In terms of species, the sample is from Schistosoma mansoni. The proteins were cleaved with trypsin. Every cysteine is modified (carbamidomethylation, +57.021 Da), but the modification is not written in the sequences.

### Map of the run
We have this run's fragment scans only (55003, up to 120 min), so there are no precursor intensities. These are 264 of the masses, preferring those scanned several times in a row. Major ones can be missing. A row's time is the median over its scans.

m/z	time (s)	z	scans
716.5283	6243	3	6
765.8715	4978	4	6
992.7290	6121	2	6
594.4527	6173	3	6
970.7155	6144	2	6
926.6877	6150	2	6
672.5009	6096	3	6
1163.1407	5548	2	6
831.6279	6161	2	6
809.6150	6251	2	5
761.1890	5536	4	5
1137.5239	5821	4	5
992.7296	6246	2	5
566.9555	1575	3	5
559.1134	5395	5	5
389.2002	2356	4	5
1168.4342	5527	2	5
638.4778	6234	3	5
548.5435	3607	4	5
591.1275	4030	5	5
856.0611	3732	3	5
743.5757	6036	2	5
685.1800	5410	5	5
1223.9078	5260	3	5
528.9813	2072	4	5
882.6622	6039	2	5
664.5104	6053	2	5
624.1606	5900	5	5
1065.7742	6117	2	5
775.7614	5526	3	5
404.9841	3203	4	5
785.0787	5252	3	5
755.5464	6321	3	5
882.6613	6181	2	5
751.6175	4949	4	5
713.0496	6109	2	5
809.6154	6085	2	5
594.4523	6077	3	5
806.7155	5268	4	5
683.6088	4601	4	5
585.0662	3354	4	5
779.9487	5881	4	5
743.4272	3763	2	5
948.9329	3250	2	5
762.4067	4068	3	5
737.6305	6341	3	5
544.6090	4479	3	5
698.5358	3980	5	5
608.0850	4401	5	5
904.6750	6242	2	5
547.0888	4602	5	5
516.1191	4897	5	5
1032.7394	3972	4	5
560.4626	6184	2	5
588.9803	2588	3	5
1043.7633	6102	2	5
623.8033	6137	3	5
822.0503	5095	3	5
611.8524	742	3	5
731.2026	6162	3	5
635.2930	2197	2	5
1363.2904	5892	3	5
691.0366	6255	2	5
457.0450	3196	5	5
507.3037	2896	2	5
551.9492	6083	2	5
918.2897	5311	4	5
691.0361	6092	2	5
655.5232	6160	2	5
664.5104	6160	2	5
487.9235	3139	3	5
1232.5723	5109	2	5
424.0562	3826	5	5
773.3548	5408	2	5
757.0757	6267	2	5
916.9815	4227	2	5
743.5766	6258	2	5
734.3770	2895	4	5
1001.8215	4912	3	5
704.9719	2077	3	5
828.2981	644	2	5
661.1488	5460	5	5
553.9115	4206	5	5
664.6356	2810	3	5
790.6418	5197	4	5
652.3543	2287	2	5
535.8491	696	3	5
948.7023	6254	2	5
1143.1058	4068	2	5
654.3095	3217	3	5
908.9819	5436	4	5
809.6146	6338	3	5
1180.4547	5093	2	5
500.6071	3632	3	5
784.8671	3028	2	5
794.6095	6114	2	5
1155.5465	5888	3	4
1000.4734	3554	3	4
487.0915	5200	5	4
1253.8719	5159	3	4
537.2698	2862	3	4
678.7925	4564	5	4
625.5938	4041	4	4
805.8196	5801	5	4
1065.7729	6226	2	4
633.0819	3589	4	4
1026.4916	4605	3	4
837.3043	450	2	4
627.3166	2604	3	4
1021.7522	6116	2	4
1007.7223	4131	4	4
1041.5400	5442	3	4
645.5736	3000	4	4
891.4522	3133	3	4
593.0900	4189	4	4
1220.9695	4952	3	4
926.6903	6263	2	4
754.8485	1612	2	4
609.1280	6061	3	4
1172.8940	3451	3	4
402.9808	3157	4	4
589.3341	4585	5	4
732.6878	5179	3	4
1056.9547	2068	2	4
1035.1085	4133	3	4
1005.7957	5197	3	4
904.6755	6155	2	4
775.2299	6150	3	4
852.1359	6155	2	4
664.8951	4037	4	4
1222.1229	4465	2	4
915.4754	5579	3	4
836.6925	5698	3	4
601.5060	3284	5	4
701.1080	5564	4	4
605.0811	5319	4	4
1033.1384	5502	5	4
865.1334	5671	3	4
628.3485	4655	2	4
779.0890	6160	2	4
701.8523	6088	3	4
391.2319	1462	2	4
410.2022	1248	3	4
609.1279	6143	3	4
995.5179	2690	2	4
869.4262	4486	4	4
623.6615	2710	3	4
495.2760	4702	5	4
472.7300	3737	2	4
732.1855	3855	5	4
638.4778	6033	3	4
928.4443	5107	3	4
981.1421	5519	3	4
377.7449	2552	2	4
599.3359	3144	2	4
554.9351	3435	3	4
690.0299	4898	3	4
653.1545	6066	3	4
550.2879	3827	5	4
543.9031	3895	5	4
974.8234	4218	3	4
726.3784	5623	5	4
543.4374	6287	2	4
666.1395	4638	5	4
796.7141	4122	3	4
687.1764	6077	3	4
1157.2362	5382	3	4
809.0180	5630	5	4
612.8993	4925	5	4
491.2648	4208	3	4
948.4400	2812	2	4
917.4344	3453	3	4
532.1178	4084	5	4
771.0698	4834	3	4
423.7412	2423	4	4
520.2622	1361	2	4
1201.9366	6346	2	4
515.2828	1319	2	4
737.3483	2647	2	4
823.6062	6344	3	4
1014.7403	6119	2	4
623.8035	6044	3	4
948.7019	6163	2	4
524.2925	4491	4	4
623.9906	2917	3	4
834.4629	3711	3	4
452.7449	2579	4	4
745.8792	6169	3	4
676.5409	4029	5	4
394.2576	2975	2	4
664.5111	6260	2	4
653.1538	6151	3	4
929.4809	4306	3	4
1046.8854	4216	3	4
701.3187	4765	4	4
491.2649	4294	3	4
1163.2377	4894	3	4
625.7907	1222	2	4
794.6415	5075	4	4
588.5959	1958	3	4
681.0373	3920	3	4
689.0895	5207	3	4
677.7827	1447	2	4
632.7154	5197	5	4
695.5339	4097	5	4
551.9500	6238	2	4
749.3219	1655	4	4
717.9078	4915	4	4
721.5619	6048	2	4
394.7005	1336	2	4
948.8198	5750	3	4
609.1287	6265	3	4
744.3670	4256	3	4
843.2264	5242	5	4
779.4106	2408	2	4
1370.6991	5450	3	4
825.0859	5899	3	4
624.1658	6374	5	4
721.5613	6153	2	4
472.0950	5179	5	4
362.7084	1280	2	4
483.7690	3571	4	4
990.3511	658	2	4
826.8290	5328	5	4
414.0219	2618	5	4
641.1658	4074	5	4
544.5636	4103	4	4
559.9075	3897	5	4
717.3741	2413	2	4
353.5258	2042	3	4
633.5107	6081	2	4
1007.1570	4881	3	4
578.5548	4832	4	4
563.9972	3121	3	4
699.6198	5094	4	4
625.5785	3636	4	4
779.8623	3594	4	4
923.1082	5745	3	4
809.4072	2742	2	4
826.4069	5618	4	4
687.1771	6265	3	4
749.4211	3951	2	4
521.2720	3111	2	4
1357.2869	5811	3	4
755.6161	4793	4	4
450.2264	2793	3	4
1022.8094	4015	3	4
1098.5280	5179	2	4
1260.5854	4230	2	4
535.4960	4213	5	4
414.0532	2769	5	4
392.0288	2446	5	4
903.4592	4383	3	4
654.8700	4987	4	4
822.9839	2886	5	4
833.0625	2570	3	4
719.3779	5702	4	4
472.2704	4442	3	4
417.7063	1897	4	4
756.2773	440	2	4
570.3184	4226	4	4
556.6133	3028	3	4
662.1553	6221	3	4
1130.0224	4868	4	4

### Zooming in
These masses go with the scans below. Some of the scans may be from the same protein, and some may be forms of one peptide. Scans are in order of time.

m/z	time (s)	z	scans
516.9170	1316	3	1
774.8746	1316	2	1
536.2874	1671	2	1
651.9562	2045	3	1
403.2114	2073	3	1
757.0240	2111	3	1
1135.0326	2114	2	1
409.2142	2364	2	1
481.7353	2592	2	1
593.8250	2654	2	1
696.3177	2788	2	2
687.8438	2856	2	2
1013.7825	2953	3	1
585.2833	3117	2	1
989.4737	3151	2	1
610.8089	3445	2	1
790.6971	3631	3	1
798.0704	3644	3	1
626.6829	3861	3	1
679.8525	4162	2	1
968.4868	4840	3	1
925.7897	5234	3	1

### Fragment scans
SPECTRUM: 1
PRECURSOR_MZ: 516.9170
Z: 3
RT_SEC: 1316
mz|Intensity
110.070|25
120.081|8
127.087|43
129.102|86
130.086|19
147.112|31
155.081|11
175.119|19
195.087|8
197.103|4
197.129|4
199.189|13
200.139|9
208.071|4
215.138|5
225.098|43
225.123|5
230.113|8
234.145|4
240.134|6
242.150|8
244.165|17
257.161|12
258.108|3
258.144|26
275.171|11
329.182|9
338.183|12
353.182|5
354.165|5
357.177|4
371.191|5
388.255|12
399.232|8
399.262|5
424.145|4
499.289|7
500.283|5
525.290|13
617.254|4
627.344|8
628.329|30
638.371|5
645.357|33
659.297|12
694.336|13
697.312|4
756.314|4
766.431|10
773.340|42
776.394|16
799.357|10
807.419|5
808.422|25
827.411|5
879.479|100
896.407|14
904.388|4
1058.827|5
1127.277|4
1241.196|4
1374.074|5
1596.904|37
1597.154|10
Potential peptides: {"AKEAGSDNMQELQK": "99%"}
Protein: Hsp90 chaperone protein kinase-targeting subunit (G4LZY4)
Assigned peaks: y1-H2O 129.10, y1-NH3 130.09, y1 147.11, b2 200.14, y2-H2O 257.16, int(EAG) 258.11, y2-NH3 258.14, y2 275.17, b3 329.18, int(QEL-H2O) 353.18, int(QEL) 371.19, y3 388.26, y4-H2O 499.29, y5-H2O 627.34, y5-NH3 628.33, y5 645.36, b7 659.30, b8-NH3 756.31, b8 773.34, y6 776.39, b9 904.39

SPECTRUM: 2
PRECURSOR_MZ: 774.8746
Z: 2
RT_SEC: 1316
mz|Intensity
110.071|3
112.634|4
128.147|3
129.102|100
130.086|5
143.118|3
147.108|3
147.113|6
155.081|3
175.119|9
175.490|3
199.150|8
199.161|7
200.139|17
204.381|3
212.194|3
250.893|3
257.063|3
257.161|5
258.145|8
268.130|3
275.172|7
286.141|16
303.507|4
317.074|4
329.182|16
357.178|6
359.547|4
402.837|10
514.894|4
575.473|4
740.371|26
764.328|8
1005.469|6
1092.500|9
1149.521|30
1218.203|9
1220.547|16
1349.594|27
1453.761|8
Same neutral mass as scan 1, at another charge and at about the same time. Recurring here: that scan's b2, b3, y1 and y2.
Potential peptides: {"AKEAGSDNMQELQK": "90%"}
Protein: Hsp90 chaperone protein kinase-targeting subunit (G4LZY4)
Assigned peaks: y1-H2O 129.10, y1-NH3 130.09, y1 147.11, b2 200.14, y2-H2O 257.16, y2-NH3 258.15, y2 275.17, b3 329.18, y8 1005.47, y9 1092.50, y10 1149.52, y12 1349.59

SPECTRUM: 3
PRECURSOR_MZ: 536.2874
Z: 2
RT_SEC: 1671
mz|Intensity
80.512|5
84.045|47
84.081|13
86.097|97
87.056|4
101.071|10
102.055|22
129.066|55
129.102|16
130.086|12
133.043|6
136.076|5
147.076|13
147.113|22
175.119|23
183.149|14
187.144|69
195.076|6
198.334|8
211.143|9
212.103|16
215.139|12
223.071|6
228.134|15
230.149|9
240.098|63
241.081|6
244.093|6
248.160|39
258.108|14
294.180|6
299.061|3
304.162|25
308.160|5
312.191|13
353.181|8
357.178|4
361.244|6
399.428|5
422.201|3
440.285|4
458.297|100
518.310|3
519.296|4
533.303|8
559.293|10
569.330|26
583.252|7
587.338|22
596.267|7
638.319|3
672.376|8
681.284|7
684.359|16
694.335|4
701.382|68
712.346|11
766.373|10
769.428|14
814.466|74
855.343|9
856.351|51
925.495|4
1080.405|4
Potential peptides: {"EQLNEPITK": "99%"}
Protein: Putative eukaryotic translation initiation factor 4h (G4VHL6)
Assigned peaks: E-H2O immonium 84.05, K-NH3 immonium 84.08, L/I immonium 86.10, N immonium 87.06, Q immonium 101.07, a1 102.06, y1-H2O 129.10, y1-NH3 130.09, y1 147.11, int(PI-CO) 183.15, int(IT-CO) 187.14, int(PI) 211.14, int(IT) 215.14, int(LN) 228.13, y2-H2O 230.15, b2-H2O 240.10, b2-NH3 241.08, int(NE) 244.09, y2 248.16, b2 258.11, int(PIT-H2O) 294.18, int(PIT) 312.19, b3-H2O 353.18, int(LNE) 357.18, y3 361.24, y4-H2O 440.29, y4 458.30, y5-H2O 569.33, y5 587.34, b5-H2O 596.27, y6-NH3 684.36, y6 701.38, y7 814.47, y8-NH3 925.50

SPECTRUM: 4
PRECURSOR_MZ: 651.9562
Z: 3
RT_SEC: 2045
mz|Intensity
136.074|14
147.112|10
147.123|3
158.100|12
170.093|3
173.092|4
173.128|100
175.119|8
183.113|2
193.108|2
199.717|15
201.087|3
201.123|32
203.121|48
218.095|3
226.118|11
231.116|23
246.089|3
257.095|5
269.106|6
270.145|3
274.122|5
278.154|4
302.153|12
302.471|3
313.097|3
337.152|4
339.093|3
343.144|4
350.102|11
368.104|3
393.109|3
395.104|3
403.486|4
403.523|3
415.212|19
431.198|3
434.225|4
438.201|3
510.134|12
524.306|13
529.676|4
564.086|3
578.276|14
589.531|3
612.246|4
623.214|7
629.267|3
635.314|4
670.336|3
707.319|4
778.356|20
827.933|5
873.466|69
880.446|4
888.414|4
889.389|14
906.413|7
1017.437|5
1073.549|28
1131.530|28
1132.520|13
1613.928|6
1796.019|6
Potential peptides: {"TVLCSM(+15.99)DPQQAEYHMK": "99%"}
Protein: Hsp90 chaperone protein kinase-targeting subunit (G4LZY4)
Assigned peaks: Y immonium 136.07, y1 147.11, int(AE-CO) 173.09, a2 173.13, b2-H2O 183.11, int(AE) 201.09, b2 201.12, int(PQ) 226.12, int(HM) 269.11, int(LC) 274.12, y2 278.15, int(SM(+15.99)D) 350.10, int(CSM(+15.99)) 395.10, y3 415.21, int(CSM(+15.99)D) 510.13, y4 578.28, y5 707.32, y6 778.36, y7-NH3 889.39, y7 906.41, y8-NH3 1017.44, y9 1131.53

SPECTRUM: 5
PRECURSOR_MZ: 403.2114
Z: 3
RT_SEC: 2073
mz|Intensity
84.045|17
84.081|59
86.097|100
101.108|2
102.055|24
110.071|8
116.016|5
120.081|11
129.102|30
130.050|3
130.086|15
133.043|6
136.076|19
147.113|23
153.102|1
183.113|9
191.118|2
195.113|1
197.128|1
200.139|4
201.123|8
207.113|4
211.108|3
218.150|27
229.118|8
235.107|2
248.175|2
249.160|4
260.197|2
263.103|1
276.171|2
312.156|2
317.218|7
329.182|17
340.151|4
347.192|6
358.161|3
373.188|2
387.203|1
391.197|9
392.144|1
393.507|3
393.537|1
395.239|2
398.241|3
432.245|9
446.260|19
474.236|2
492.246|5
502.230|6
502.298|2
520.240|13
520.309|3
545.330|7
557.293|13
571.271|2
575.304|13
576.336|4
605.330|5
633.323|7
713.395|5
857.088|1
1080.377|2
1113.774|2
Potential peptides: {"KFDELEVEAK": "99%"}
Protein: Hsp90 chaperone protein kinase-targeting subunit (G4LZY4)
Assigned peaks: E-H2O immonium 84.05, K-NH3 immonium 84.08, L/I immonium 86.10, a1 101.11, E immonium 102.06, F immonium 120.08, y1-H2O 129.10, y1-NH3 130.09, y1 147.11, y2-H2O 200.14, y2-NH3 201.12, int(EV-H2O) 211.11, y2 218.15, int(EV) 229.12, int(FD-CO) 235.11, a2 248.18, int(FD) 263.10, b2 276.17, y3-H2O 329.18, int(DEL-H2O) 340.15, y3 347.19, int(DEL) 358.16, b3-H2O 373.19, b3 391.20, int(FDE) 392.14, y4 446.26, a4 492.25, b4-H2O 502.23, b4 520.24, y5-H2O 557.29, y5 575.30, a5 605.33, b5 633.32

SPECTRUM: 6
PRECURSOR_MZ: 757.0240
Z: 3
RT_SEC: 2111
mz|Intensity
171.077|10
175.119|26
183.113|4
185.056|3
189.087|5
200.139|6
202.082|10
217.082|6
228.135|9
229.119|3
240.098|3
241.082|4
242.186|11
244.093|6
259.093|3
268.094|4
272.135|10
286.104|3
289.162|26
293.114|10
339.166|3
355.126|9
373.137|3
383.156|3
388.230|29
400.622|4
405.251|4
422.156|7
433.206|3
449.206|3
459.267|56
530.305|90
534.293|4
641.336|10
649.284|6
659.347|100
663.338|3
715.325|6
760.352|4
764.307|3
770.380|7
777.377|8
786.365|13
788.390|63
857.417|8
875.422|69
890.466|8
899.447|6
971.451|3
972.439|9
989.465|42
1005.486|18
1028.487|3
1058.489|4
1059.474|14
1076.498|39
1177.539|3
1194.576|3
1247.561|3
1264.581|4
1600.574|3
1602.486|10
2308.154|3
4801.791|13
Potential peptides: {"LKYEENLDSTSNSEEAAVNR": "99%"}
Protein: Hsp90 chaperone protein kinase-targeting subunit (G4LZY4)
Assigned peaks: int(ST-H2O) 171.08, y1 175.12, int(ST) 189.09, int(NL-CO) 200.14, int(SN) 202.08, int(SE) 217.08, int(NL) 228.14, int(LD) 229.12, int(EE-H2O) 241.08, b2 242.19, int(EN) 244.09, int(EE) 259.09, y2-NH3 272.14, y2 289.16, int(YE) 293.11, int(EEN-H2O) 355.13, int(EEN) 373.14, y3 388.23, b3 405.25, int(YEE) 422.16, y4 459.27, y5 530.31, b4 534.29, y6-H2O 641.34, y6 659.35, b5 663.34, b6-NH3 760.35, y7-H2O 770.38, b6 777.38, y7 788.39, y8-H2O 857.42, y8 875.42, b7 890.47, y9-H2O 971.45, y9-NH3 972.44, y9 989.47, b8 1005.49, y10-H2O 1058.49, y10-NH3 1059.47, y10 1076.50, y11 1177.54, y12-NH3 1247.56, y12 1264.58

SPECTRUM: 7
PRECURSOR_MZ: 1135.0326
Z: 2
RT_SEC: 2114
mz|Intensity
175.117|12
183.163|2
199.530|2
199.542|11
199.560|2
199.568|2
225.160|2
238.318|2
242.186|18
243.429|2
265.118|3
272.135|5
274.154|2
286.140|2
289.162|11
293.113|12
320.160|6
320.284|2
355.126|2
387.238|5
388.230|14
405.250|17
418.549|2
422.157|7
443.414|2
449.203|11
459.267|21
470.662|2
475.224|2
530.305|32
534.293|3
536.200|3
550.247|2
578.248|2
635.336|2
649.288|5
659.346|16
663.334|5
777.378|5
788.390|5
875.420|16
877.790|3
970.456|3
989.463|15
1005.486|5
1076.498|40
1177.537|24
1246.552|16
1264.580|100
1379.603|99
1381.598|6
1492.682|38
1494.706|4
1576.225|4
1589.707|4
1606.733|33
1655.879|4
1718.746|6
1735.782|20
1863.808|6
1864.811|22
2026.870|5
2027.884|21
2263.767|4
The same neutral mass as scan 6, at another charge and at about the same time. Recurring here: scan 6's y5, y6, y7, y8, y9, y10, y11 and y12.
Potential peptides: {"LKYEENLDSTSNSEEAAVNR": "99%"}
Protein: Hsp90 chaperone protein kinase-targeting subunit (G4LZY4)
Assigned peaks: y1 175.12, b2-NH3 225.16, b2 242.19, int(YE-CO) 265.12, y2-NH3 272.14, y2 289.16, int(YE) 293.11, b3-H2O 387.24, y3 388.23, b3 405.25, int(YEE) 422.16, y4 459.27, y5 530.31, b4 534.29, int(YEEN) 536.20, int(KYEE) 550.25, a5 635.34, y6 659.35, b5 663.33, b6 777.38, y7 788.39, y8 875.42, y9 989.46, b8 1005.49, y10 1076.50, y11 1177.54, y12 1264.58, y13 1379.60, y14 1492.68, y15-NH3 1589.71, y15 1606.73, y16-NH3 1718.75, y16 1735.78, b17-H2O 1863.81, y17 1864.81, y18 2027.88

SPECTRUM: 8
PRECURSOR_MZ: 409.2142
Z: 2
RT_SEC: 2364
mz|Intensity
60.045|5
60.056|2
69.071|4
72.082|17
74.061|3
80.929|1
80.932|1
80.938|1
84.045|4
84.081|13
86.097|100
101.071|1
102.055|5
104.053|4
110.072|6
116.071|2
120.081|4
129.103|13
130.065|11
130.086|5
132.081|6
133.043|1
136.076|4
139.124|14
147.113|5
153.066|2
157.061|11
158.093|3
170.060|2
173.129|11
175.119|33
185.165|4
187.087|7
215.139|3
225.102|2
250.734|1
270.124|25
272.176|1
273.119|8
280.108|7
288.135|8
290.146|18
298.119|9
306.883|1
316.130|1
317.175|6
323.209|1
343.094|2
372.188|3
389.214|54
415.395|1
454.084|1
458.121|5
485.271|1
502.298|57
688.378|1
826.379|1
Potential peptides: {"WEIGQGK": "80%", "other": "20%"}
Protein: Putative neurotrimin (HNT) (A0A3Q0KLA3), if the peptide is right
Assigned peaks: E-H2O immonium 84.05, K-NH3 immonium 84.08, L/I immonium 86.10, Q immonium 101.07, E immonium 102.06, y1-H2O 129.10, y1-NH3 130.09, y1 147.11, a2 288.14, b2-H2O 298.12, b2 316.13, y4-NH3 372.19, y4 389.21, y5-NH3 485.27, y5 502.30

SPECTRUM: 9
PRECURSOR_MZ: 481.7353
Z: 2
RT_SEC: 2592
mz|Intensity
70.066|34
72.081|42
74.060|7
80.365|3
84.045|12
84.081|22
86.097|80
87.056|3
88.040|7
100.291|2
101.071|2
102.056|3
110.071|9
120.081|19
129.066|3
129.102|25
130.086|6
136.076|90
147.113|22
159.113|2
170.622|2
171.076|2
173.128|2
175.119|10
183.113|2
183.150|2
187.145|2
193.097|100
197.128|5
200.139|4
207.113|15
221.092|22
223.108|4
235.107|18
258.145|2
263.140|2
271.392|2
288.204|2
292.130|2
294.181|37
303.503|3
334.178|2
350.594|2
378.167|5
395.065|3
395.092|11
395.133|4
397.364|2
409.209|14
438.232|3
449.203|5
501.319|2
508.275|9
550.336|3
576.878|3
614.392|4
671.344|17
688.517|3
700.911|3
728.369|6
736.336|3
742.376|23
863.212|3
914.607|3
Potential peptides: {"GYAYVDFK": "99%"}
Protein: Putative eukaryotic translation initiation factor 4h (G4VHL6)
Assigned peaks: V immonium 72.08, K-NH3 immonium 84.08, D immonium 88.04, F immonium 120.08, y1-H2O 129.10, y1-NH3 130.09, Y immonium 136.08, y1 147.11, a2 193.10, int(YA-CO) 207.11, b2 221.09, int(YA) 235.11, int(YV) 263.14, b3 292.13, y2 294.18, int(AYV) 334.18, int(YVD) 378.17, y3 409.21, int(AYVD) 449.20, y4 508.28, y5 671.34, y6 742.38

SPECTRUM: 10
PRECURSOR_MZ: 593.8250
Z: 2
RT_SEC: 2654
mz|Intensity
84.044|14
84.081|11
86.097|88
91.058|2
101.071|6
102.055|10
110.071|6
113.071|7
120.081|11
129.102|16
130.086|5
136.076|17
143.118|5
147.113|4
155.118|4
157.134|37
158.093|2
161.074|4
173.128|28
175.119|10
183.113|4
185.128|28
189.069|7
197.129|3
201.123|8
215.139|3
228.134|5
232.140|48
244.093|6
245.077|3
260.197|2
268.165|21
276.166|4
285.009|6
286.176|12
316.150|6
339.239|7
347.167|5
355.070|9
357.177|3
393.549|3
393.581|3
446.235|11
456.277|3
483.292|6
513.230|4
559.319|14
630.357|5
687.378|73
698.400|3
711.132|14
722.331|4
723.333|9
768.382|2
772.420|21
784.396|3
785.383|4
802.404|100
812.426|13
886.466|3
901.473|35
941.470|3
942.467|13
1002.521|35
Potential peptides: {"ALTVDGAIVDGR": "99%"}
Protein: Putative eukaryotic translation initiation factor 4h (G4VHL6)
Assigned peaks: L/I immonium 86.10, a2 157.13, y1-NH3 158.09, int(TV-CO) 173.13, y1 175.12, int(TV-H2O) 183.11, b2 185.13, int(LT-H2O) 197.13, int(TV) 201.12, int(LT) 215.14, y2 232.14, int(DGA) 244.09, b3-H2O 268.17, b3 286.18, int(TVD) 316.15, y3 347.17, int(DGAI) 357.18, y4 446.24, y5 559.32, y6 630.36, y7 687.38, y8-H2O 784.40, y8-NH3 785.38, y8 802.40, y9 901.47, y10 1002.52

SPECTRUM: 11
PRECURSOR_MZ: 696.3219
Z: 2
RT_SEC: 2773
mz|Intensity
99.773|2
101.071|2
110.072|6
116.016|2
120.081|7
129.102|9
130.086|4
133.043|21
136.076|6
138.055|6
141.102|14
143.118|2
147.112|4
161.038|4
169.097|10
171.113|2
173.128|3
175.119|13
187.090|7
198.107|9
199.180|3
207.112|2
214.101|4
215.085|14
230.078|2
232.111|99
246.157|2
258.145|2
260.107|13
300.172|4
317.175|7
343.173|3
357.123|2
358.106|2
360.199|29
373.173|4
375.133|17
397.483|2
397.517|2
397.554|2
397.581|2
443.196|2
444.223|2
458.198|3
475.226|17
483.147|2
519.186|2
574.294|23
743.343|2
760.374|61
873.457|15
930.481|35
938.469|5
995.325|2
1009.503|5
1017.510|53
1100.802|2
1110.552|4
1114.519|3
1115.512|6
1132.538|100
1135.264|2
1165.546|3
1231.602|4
Potential peptides: {"CVDSGLWVDNAR": "99%"}
Protein: Hsp90 chaperone protein kinase-targeting subunit (G4LZY4)
Assigned peaks: a1 133.04, int(GL-CO) 143.12, int(GL) 171.11, y1 175.12, int(DN) 230.08, a2 232.11, y2 246.16, int(SGL) 258.15, b2 260.11, int(LW) 300.17, y3-NH3 343.17, b3-H2O 357.12, y3 360.20, int(DSGL) 373.17, b3 375.13, int(SGLW) 444.22, y4-NH3 458.20, y4 475.23, b5 519.19, y5 574.29, y6-NH3 743.34, y6 760.37, y7 873.46, y8 930.48, y9 1017.51, y10-H2O 1114.52, y10-NH3 1115.51, y10 1132.54, y11 1231.60

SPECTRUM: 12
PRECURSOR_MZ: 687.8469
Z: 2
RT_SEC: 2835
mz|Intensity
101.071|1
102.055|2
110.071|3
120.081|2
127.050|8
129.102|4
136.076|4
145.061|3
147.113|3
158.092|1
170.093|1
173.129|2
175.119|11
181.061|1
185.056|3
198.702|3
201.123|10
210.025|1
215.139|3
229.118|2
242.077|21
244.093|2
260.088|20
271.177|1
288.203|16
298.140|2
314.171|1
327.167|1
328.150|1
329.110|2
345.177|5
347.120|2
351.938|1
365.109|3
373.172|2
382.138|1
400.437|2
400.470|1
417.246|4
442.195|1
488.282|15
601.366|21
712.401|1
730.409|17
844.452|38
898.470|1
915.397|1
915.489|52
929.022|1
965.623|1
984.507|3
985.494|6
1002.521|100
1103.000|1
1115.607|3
Potential peptides: {"GSDLSANEIAELR": "99%"}
Protein: Vacuolar protein-sorting-associated protein 36 (G4VK07)
Assigned peaks: E immonium 102.06, b2-H2O 127.05, b2 145.06, y1-NH3 158.09, int(LS-CO) 173.13, y1 175.12, int(LS) 201.12, int(DL) 229.12, b3-H2O 242.08, int(NE) 244.09, b3 260.09, y2-NH3 271.18, y2 288.20, int(EIA) 314.17, a4 345.18, b4 373.17, y3 417.25, b5-H2O 442.20, y4 488.28, y5 601.37, y6-H2O 712.40, y6 730.41, y7 844.45, y8-NH3 898.47, y8 915.49, y9-H2O 984.51, y9-NH3 985.49, y9 1002.52, y10 1115.61

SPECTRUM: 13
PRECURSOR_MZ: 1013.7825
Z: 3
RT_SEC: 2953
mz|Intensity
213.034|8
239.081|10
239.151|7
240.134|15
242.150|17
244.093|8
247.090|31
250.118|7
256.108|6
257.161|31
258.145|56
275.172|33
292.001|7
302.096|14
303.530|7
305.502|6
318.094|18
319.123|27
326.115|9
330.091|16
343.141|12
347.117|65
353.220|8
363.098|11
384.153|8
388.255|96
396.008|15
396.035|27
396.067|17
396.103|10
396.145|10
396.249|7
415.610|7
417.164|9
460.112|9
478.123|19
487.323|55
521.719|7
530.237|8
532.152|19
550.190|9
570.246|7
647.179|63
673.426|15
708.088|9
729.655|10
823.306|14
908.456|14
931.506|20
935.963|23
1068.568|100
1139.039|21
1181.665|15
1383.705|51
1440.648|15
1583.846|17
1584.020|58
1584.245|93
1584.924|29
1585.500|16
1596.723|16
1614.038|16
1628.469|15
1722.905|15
Potential peptides: {"WCSDDVENYGSTNQDSLHEESVVLQK": "90%"}
Protein: Vacuolar protein-sorting-associated protein 36 (G4VK07)
Assigned peaks: int(LQ) 242.15, int(EN) 244.09, y2-H2O 257.16, y2-NH3 258.15, y2 275.17, int(SDD) 318.09, a2 319.12, b2 347.12, int(CSD) 363.10, y3 388.26, int(SDDV) 417.16, int(CSDD) 478.12, y4 487.32, y6 673.43, y8 931.51, y17^2+ 935.96, y9 1068.57, y20^2+ 1139.04, y10 1181.67, y12 1383.71

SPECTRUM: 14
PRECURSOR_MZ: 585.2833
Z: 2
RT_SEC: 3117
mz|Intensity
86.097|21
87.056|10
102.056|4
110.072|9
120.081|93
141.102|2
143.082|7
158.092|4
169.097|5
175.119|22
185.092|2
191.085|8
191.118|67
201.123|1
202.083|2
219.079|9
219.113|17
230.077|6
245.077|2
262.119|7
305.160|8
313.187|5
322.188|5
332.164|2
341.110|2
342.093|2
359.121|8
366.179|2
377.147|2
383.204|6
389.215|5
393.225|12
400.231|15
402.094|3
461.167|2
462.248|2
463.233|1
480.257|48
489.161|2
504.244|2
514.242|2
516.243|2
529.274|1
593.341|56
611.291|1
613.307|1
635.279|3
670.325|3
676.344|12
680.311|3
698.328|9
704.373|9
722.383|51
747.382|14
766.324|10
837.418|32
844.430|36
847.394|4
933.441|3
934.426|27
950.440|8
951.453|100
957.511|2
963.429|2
Potential peptides: {"AFNDELSAFR": "99%"}
Protein: Hsp90 chaperone protein kinase-targeting subunit (G4LZY4)
Assigned peaks: L/I immonium 86.10, N immonium 87.06, E immonium 102.06, F immonium 120.08, y1-NH3 158.09, y1 175.12, a2 191.12, int(LS) 201.12, int(ND-CO) 202.08, b2 219.11, int(ND) 230.08, int(DE) 245.08, int(FN) 262.12, a3 305.16, y2 322.19, int(NDE-H2O) 341.11, int(NDE) 359.12, int(FND) 377.15, y3 393.23, y4-H2O 462.25, y4-NH3 463.23, y4 480.26, y5 593.34, y6-H2O 704.37, y6 722.38, y7 837.42, y8-H2O 933.44, y8-NH3 934.43, y8 951.45
Another precursor seems to contribute: SPFTQHVLPAFEPQR (3+, m/z 585.31): b2 185.09, y3 400.23, y4 529.27, y5 676.34, b6 698.33, y6 747.38, y7 844.43, y8 957.51

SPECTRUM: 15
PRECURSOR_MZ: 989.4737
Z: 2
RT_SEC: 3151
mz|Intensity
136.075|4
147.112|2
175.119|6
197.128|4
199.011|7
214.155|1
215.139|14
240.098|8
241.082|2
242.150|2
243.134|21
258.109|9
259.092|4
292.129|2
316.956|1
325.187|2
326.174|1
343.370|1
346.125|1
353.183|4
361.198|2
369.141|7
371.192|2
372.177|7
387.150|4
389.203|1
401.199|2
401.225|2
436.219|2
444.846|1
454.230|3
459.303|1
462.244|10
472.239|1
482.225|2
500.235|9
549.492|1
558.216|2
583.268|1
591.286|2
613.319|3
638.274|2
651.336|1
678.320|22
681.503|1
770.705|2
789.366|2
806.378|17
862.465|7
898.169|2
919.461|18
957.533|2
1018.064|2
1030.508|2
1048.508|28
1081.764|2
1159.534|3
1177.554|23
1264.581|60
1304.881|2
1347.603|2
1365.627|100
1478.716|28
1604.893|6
Potential peptides: {"LEEQLTSEELQSETWR": "99%"}
Protein: Ubiquitin-activating enzyme E1b, putative (G4LY81)
Assigned peaks: y1 175.12, int(QL-CO) 214.16, a2 215.14, int(EQ-H2O) 240.10, int(EE-H2O) 241.08, int(QL) 242.15, b2 243.13, int(EQ) 258.11, int(EE) 259.09, int(SEE) 346.13, int(EQL-H2O) 353.18, y2 361.20, int(EEQ-H2O) 369.14, int(EQL) 371.19, b3 372.18, int(EEQ) 387.15, y3 462.24, a4 472.24, b4-H2O 482.23, b4 500.24, y4 591.29, b5 613.32, y5 678.32, y6 806.38, y7 919.46, y8 1048.51, y9-H2O 1159.53, y9 1177.55, y10 1264.58, y11 1365.63, y12 1478.72

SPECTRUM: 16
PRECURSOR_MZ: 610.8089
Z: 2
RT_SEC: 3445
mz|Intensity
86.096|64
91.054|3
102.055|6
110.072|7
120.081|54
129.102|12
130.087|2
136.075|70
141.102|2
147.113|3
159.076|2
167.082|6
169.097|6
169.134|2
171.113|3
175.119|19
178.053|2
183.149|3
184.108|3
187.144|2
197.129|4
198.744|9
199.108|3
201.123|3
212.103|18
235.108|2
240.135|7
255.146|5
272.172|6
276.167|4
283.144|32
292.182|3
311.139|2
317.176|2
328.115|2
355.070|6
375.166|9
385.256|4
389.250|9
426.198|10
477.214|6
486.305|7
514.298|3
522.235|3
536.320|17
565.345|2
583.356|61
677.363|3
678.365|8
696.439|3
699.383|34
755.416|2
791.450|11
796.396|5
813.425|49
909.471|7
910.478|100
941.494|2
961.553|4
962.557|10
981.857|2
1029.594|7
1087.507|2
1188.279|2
Potential peptides: {"FYPNYFLTR": "99%"}
Protein: Vacuolar protein-sorting-associated protein 36 (G4VK07)
Assigned peaks: L/I immonium 86.10, F immonium 120.08, Y immonium 136.08, y1 175.12, int(PN-CO) 184.11, int(PN) 212.10, y2 276.17, a2 283.14, b2 311.14, int(YPN) 375.17, y3 389.25, b4 522.24, y4 536.32, y5 699.38, y6-NH3 796.40, y6 813.43, y7 910.48
Another precursor seems to contribute: VDPAAADYSDEIPTLPR (3+, m/z 610.64): y2 272.17, y3 385.26, y4 486.31, y5 583.36, y6 696.44

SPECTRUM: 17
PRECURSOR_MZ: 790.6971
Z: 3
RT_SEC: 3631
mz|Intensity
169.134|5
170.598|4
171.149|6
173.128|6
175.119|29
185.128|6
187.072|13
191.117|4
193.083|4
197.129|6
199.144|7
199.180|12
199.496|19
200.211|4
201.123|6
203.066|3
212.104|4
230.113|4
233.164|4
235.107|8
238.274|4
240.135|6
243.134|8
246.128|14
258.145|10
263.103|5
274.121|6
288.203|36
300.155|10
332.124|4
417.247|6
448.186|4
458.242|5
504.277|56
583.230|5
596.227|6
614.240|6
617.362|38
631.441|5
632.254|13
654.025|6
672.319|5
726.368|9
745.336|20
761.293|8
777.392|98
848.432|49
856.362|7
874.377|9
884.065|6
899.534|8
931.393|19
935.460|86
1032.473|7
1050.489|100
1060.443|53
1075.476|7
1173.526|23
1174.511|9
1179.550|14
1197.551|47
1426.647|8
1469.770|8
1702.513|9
Potential peptides: {"DALEKDSGDELFDSACISELR": "98%"}
Protein: Ubiquitin-activating enzyme E1b, putative (G4LY81)
Assigned peaks: int(IS-CO) 173.13, y1 175.12, int(AL) 185.13, b2 187.07, int(IS) 201.12, int(DS) 203.07, int(FD-CO) 235.11, int(EK-H2O) 240.14, int(LE) 243.13, int(CI-CO) 246.13, int(EK) 258.15, int(FD) 263.10, int(CI) 274.12, y2 288.20, b3 300.16, y3 417.25, y4 504.28, y5 617.36, b6 672.32, y6 777.39, y7 848.43, b9 931.39, y8 935.46, y9-H2O 1032.47, y9 1050.49, b10 1060.44, b11 1173.53, y10-H2O 1179.55, y10 1197.55

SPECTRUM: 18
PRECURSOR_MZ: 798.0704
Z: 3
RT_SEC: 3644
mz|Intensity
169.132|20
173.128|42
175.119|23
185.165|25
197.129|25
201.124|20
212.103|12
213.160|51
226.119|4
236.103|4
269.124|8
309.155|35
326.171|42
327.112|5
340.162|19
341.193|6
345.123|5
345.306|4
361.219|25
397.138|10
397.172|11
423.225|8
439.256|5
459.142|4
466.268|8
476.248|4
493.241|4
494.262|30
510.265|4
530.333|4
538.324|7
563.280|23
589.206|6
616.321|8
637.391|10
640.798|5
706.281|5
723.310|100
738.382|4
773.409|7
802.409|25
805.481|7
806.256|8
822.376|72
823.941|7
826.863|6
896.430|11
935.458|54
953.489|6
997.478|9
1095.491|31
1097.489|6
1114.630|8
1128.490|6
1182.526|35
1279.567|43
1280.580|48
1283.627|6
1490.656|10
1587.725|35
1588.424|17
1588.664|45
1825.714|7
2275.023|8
Potential peptides: {"LVVPVEPAPPNPSCLVCSDSVR": "99%"}
Protein: Ubiquitin-activating enzyme E1b, putative (G4LY81)
Assigned peaks: int(VP-CO) 169.13, y1 175.12, a2 185.17, int(VP) 197.13, int(PN) 212.10, b2 213.16, int(PPN) 309.16, int(PVE) 326.17, int(PSC-H2O) 327.11, int(PSC) 345.12, y3 361.22, int(PVEP) 423.23, y4 476.25, int(PPNPS) 493.24, int(PVEPA) 494.26, y5 563.28, b6 637.39, y6-NH3 706.28, y6 723.31, b8 805.48, y7 822.38, y8 935.46, y9 1095.49, y10 1182.53, y11 1279.57, y11 13C 1280.58, y14 1587.73

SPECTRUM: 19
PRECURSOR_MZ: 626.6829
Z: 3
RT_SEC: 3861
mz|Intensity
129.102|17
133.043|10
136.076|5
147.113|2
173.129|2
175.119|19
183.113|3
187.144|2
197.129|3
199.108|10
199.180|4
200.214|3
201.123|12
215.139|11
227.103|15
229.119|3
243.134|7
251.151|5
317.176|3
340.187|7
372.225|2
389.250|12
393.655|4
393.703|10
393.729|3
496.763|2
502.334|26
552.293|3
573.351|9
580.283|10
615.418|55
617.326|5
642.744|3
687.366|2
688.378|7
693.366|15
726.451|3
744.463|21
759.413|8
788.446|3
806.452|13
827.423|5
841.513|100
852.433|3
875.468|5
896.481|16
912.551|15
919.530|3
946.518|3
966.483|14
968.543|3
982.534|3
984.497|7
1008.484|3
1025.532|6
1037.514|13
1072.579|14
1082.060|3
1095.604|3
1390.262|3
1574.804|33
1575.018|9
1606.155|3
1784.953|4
Potential peptides: {"NSQLHLLCAPELLTLR": "99%"}
Protein: Ubiquitin-activating enzyme E1b, putative (G4LY81)
Assigned peaks: C(cam) immonium 133.04, y1 175.12, int(LT-CO) 187.14, int(LT-H2O) 197.13, int(PE-CO) 199.11, int(LT) 215.14, int(PE) 227.10, int(EL) 243.13, int(LH) 251.15, int(PEL) 340.19, y3-NH3 372.23, y3 389.25, y4 502.33, a5 552.29, b5 580.28, y5 615.42, b6 693.37, y6-H2O 726.45, y6 744.46, b7-H2O 788.45, b7 806.45, y7 841.51, y8 912.55, b8 966.48, b9 1037.51, y9 1072.58

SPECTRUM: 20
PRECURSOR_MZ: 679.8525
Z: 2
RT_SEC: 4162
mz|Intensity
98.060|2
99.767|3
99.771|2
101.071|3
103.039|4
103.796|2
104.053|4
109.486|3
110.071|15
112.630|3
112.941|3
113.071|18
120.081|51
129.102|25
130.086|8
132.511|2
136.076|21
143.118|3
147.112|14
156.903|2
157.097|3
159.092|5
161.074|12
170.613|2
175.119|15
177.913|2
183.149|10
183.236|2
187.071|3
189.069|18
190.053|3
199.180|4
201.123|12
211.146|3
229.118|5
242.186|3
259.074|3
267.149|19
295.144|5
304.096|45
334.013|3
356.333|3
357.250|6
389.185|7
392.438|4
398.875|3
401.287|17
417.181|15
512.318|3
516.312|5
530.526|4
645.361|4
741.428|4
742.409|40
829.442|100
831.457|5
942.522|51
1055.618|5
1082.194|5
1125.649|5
Potential peptides: {"GMDLISPEDLLR": "99%"}
Protein: Vacuolar protein-sorting-associated protein 36 (G4VK07)
Assigned peaks: M immonium 104.05, a2 161.07, y1 175.12, b2 189.07, int(IS) 201.12, int(DL) 229.12, b3 304.10, a4 389.19, y3 401.29, b4 417.18, y4 516.31, y5 645.36, y6 742.41, y7 829.44, y8 942.52, y9 1055.62

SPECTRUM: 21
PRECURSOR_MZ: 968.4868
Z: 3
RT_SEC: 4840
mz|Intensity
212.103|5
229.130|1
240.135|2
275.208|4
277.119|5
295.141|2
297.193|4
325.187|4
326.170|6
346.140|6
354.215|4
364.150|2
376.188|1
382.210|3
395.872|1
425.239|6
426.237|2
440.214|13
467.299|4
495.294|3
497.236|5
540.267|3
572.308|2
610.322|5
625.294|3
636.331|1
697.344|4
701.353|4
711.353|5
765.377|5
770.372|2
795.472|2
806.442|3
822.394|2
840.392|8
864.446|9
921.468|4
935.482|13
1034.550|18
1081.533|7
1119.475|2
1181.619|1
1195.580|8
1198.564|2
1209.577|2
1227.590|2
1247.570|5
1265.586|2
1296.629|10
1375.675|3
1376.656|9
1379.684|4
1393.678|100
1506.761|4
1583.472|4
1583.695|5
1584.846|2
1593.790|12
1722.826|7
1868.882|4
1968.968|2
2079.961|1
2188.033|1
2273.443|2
Potential peptides: {"LGPGGLDPVEVFESLPTNLQECFEKK": "99%"}
Protein: Hsp90 chaperone protein kinase-targeting subunit (G4LZY4)
Assigned peaks: int(GPG) 212.10, y2 275.21, int(FE) 277.12, a4 297.19, b4 325.19, int(LDP) 326.17, int(FES-H2O) 346.14, a5 354.22, int(FES) 364.15, int(EVF) 376.19, b5 382.21, int(LDPV) 425.24, int(LPTN) 426.24, int(PGGLD) 440.21, a6 467.30, b6 495.29, int(PVEVF) 572.31, b7 610.32, y11^2+ 697.34, int(PVEVFE) 701.35, y5 711.35, b9 806.44, y6 840.39, b10 935.48, b11 1034.55, y8 1081.53, b12 1181.62, y9 1195.58, y10 1296.63, y11-H2O 1375.68, y11-NH3 1376.66, b14-H2O 1379.68, y11 1393.68, y12 1506.76, y13 1593.79, y14 1722.83, y16 1968.97

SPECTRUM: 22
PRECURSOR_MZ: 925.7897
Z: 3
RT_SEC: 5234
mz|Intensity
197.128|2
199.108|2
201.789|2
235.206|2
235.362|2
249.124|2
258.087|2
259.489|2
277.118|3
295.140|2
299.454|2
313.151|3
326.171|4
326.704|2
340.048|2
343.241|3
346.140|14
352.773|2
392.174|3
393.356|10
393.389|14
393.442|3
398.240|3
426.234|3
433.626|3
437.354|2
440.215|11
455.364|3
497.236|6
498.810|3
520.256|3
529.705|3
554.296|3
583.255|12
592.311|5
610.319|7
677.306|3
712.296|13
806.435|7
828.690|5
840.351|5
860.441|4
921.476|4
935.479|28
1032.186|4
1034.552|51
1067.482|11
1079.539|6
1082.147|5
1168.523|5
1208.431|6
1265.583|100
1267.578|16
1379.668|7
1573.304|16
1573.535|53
Relative to scan 21, the neutral mass is about 128.09 Da lighter. Shared peaks include that scan's b7, b9, b10 and b11. Shifted by that mass: scan 21's y5 to 583.26 (y4 here), y6 to 712.30 (y5 here), y9 to 1067.48 (y8 here), y10 to 1168.52 (y9 here), y11 to 1265.58 (y10 here).
Potential peptides: {"LGPGGLDPVEVFESLPTNLQECFEK": "90%"}
Protein: Hsp90 chaperone protein kinase-targeting subunit (G4LZY4)
Assigned peaks: int(PV) 197.13, int(PT) 199.11, int(FE-CO) 249.12, int(FE) 277.12, int(PTN-H2O) 295.14, int(PTN) 313.15, int(LDP) 326.17, int(LPTN) 426.23, int(PGGLD) 440.22, int(PTNLQ) 554.30, y4 583.26, b7-H2O 592.31, b7 610.32, y5 712.30, b9 806.44, y6 840.35, b10 935.48, b11 1034.55, y8 1067.48, y9 1168.52, y10 1265.58

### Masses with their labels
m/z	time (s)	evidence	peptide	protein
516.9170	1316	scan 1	AKEAGSDNMQELQK	Hsp90 chaperone protein kinase-targeting subunit (G4LZY4)
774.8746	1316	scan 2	AKEAGSDNMQELQK	Hsp90 chaperone protein kinase-targeting subunit (G4LZY4)
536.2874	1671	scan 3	EQLNEPITK	Putative eukaryotic translation initiation factor 4h (G4VHL6)
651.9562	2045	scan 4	TVLCSM(+15.99)DPQQAEYHMK	Hsp90 chaperone protein kinase-targeting subunit (G4LZY4)
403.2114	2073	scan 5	KFDELEVEAK	Hsp90 chaperone protein kinase-targeting subunit (G4LZY4)
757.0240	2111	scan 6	LKYEENLDSTSNSEEAAVNR	Hsp90 chaperone protein kinase-targeting subunit (G4LZY4)
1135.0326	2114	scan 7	LKYEENLDSTSNSEEAAVNR	Hsp90 chaperone protein kinase-targeting subunit (G4LZY4)
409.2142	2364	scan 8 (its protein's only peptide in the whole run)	WEIGQGK (uncertain)	Putative neurotrimin (HNT) (A0A3Q0KLA3), if the peptide is right (rests on one peptide)
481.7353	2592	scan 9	GYAYVDFK	Putative eukaryotic translation initiation factor 4h (G4VHL6)
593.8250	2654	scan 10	ALTVDGAIVDGR	Putative eukaryotic translation initiation factor 4h (G4VHL6)
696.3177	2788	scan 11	CVDSGLWVDNAR	Hsp90 chaperone protein kinase-targeting subunit (G4LZY4)
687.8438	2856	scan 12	GSDLSANEIAELR	Vacuolar protein-sorting-associated protein 36 (G4VK07)
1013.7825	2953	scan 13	WCSDDVENYGSTNQDSLHEESVVLQK	Vacuolar protein-sorting-associated protein 36 (G4VK07)
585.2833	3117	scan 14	AFNDELSAFR	Hsp90 chaperone protein kinase-targeting subunit (G4LZY4)
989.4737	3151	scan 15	LEEQLTSEELQSETWR	Ubiquitin-activating enzyme E1b, putative (G4LY81)
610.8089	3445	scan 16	FYPNYFLTR	Vacuolar protein-sorting-associated protein 36 (G4VK07)
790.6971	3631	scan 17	DALEKDSGDELFDSACISELR	Ubiquitin-activating enzyme E1b, putative (G4LY81)
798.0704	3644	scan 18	LVVPVEPAPPNPSCLVCSDSVR	Ubiquitin-activating enzyme E1b, putative (G4LY81)
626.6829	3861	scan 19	NSQLHLLCAPELLTLR	Ubiquitin-activating enzyme E1b, putative (G4LY81)
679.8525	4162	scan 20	GMDLISPEDLLR	Vacuolar protein-sorting-associated protein 36 (G4VK07)
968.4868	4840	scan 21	LGPGGLDPVEVFESLPTNLQECFEKK	Hsp90 chaperone protein kinase-targeting subunit (G4LZY4)
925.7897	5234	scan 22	LGPGGLDPVEVFESLPTNLQECFEK	Hsp90 chaperone protein kinase-targeting subunit (G4LZY4)

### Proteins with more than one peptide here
- Scans 1, 2, 4, 5, 6, 7, 11, 14, 21 and 22: 8 peptides of Hsp90 chaperone protein kinase-targeting subunit (G4LZY4). These scans cover residues 73-96, 134-153, 257-266, 293-318, 325-340 and 342-353 of its 389 residues.
- Scans 3, 9 and 10: 3 peptides of Putative eukaryotic translation initiation factor 4h (G4VHL6). These scans cover residues 49-56, 64-75 and 161-169 of its 242 residues.
- Scans 12, 13, 16 and 20: 4 peptides of Vacuolar protein-sorting-associated protein 36 (G4VK07). These scans cover residues 6-31, 250-262, 342-353 and 441-449 of its 451 residues.
- Scans 15, 17, 18 and 19: 4 peptides of Ubiquitin-activating enzyme E1b, putative (G4LY81). These scans cover residues 338-358, 484-521 and 619-634 of its 759 residues.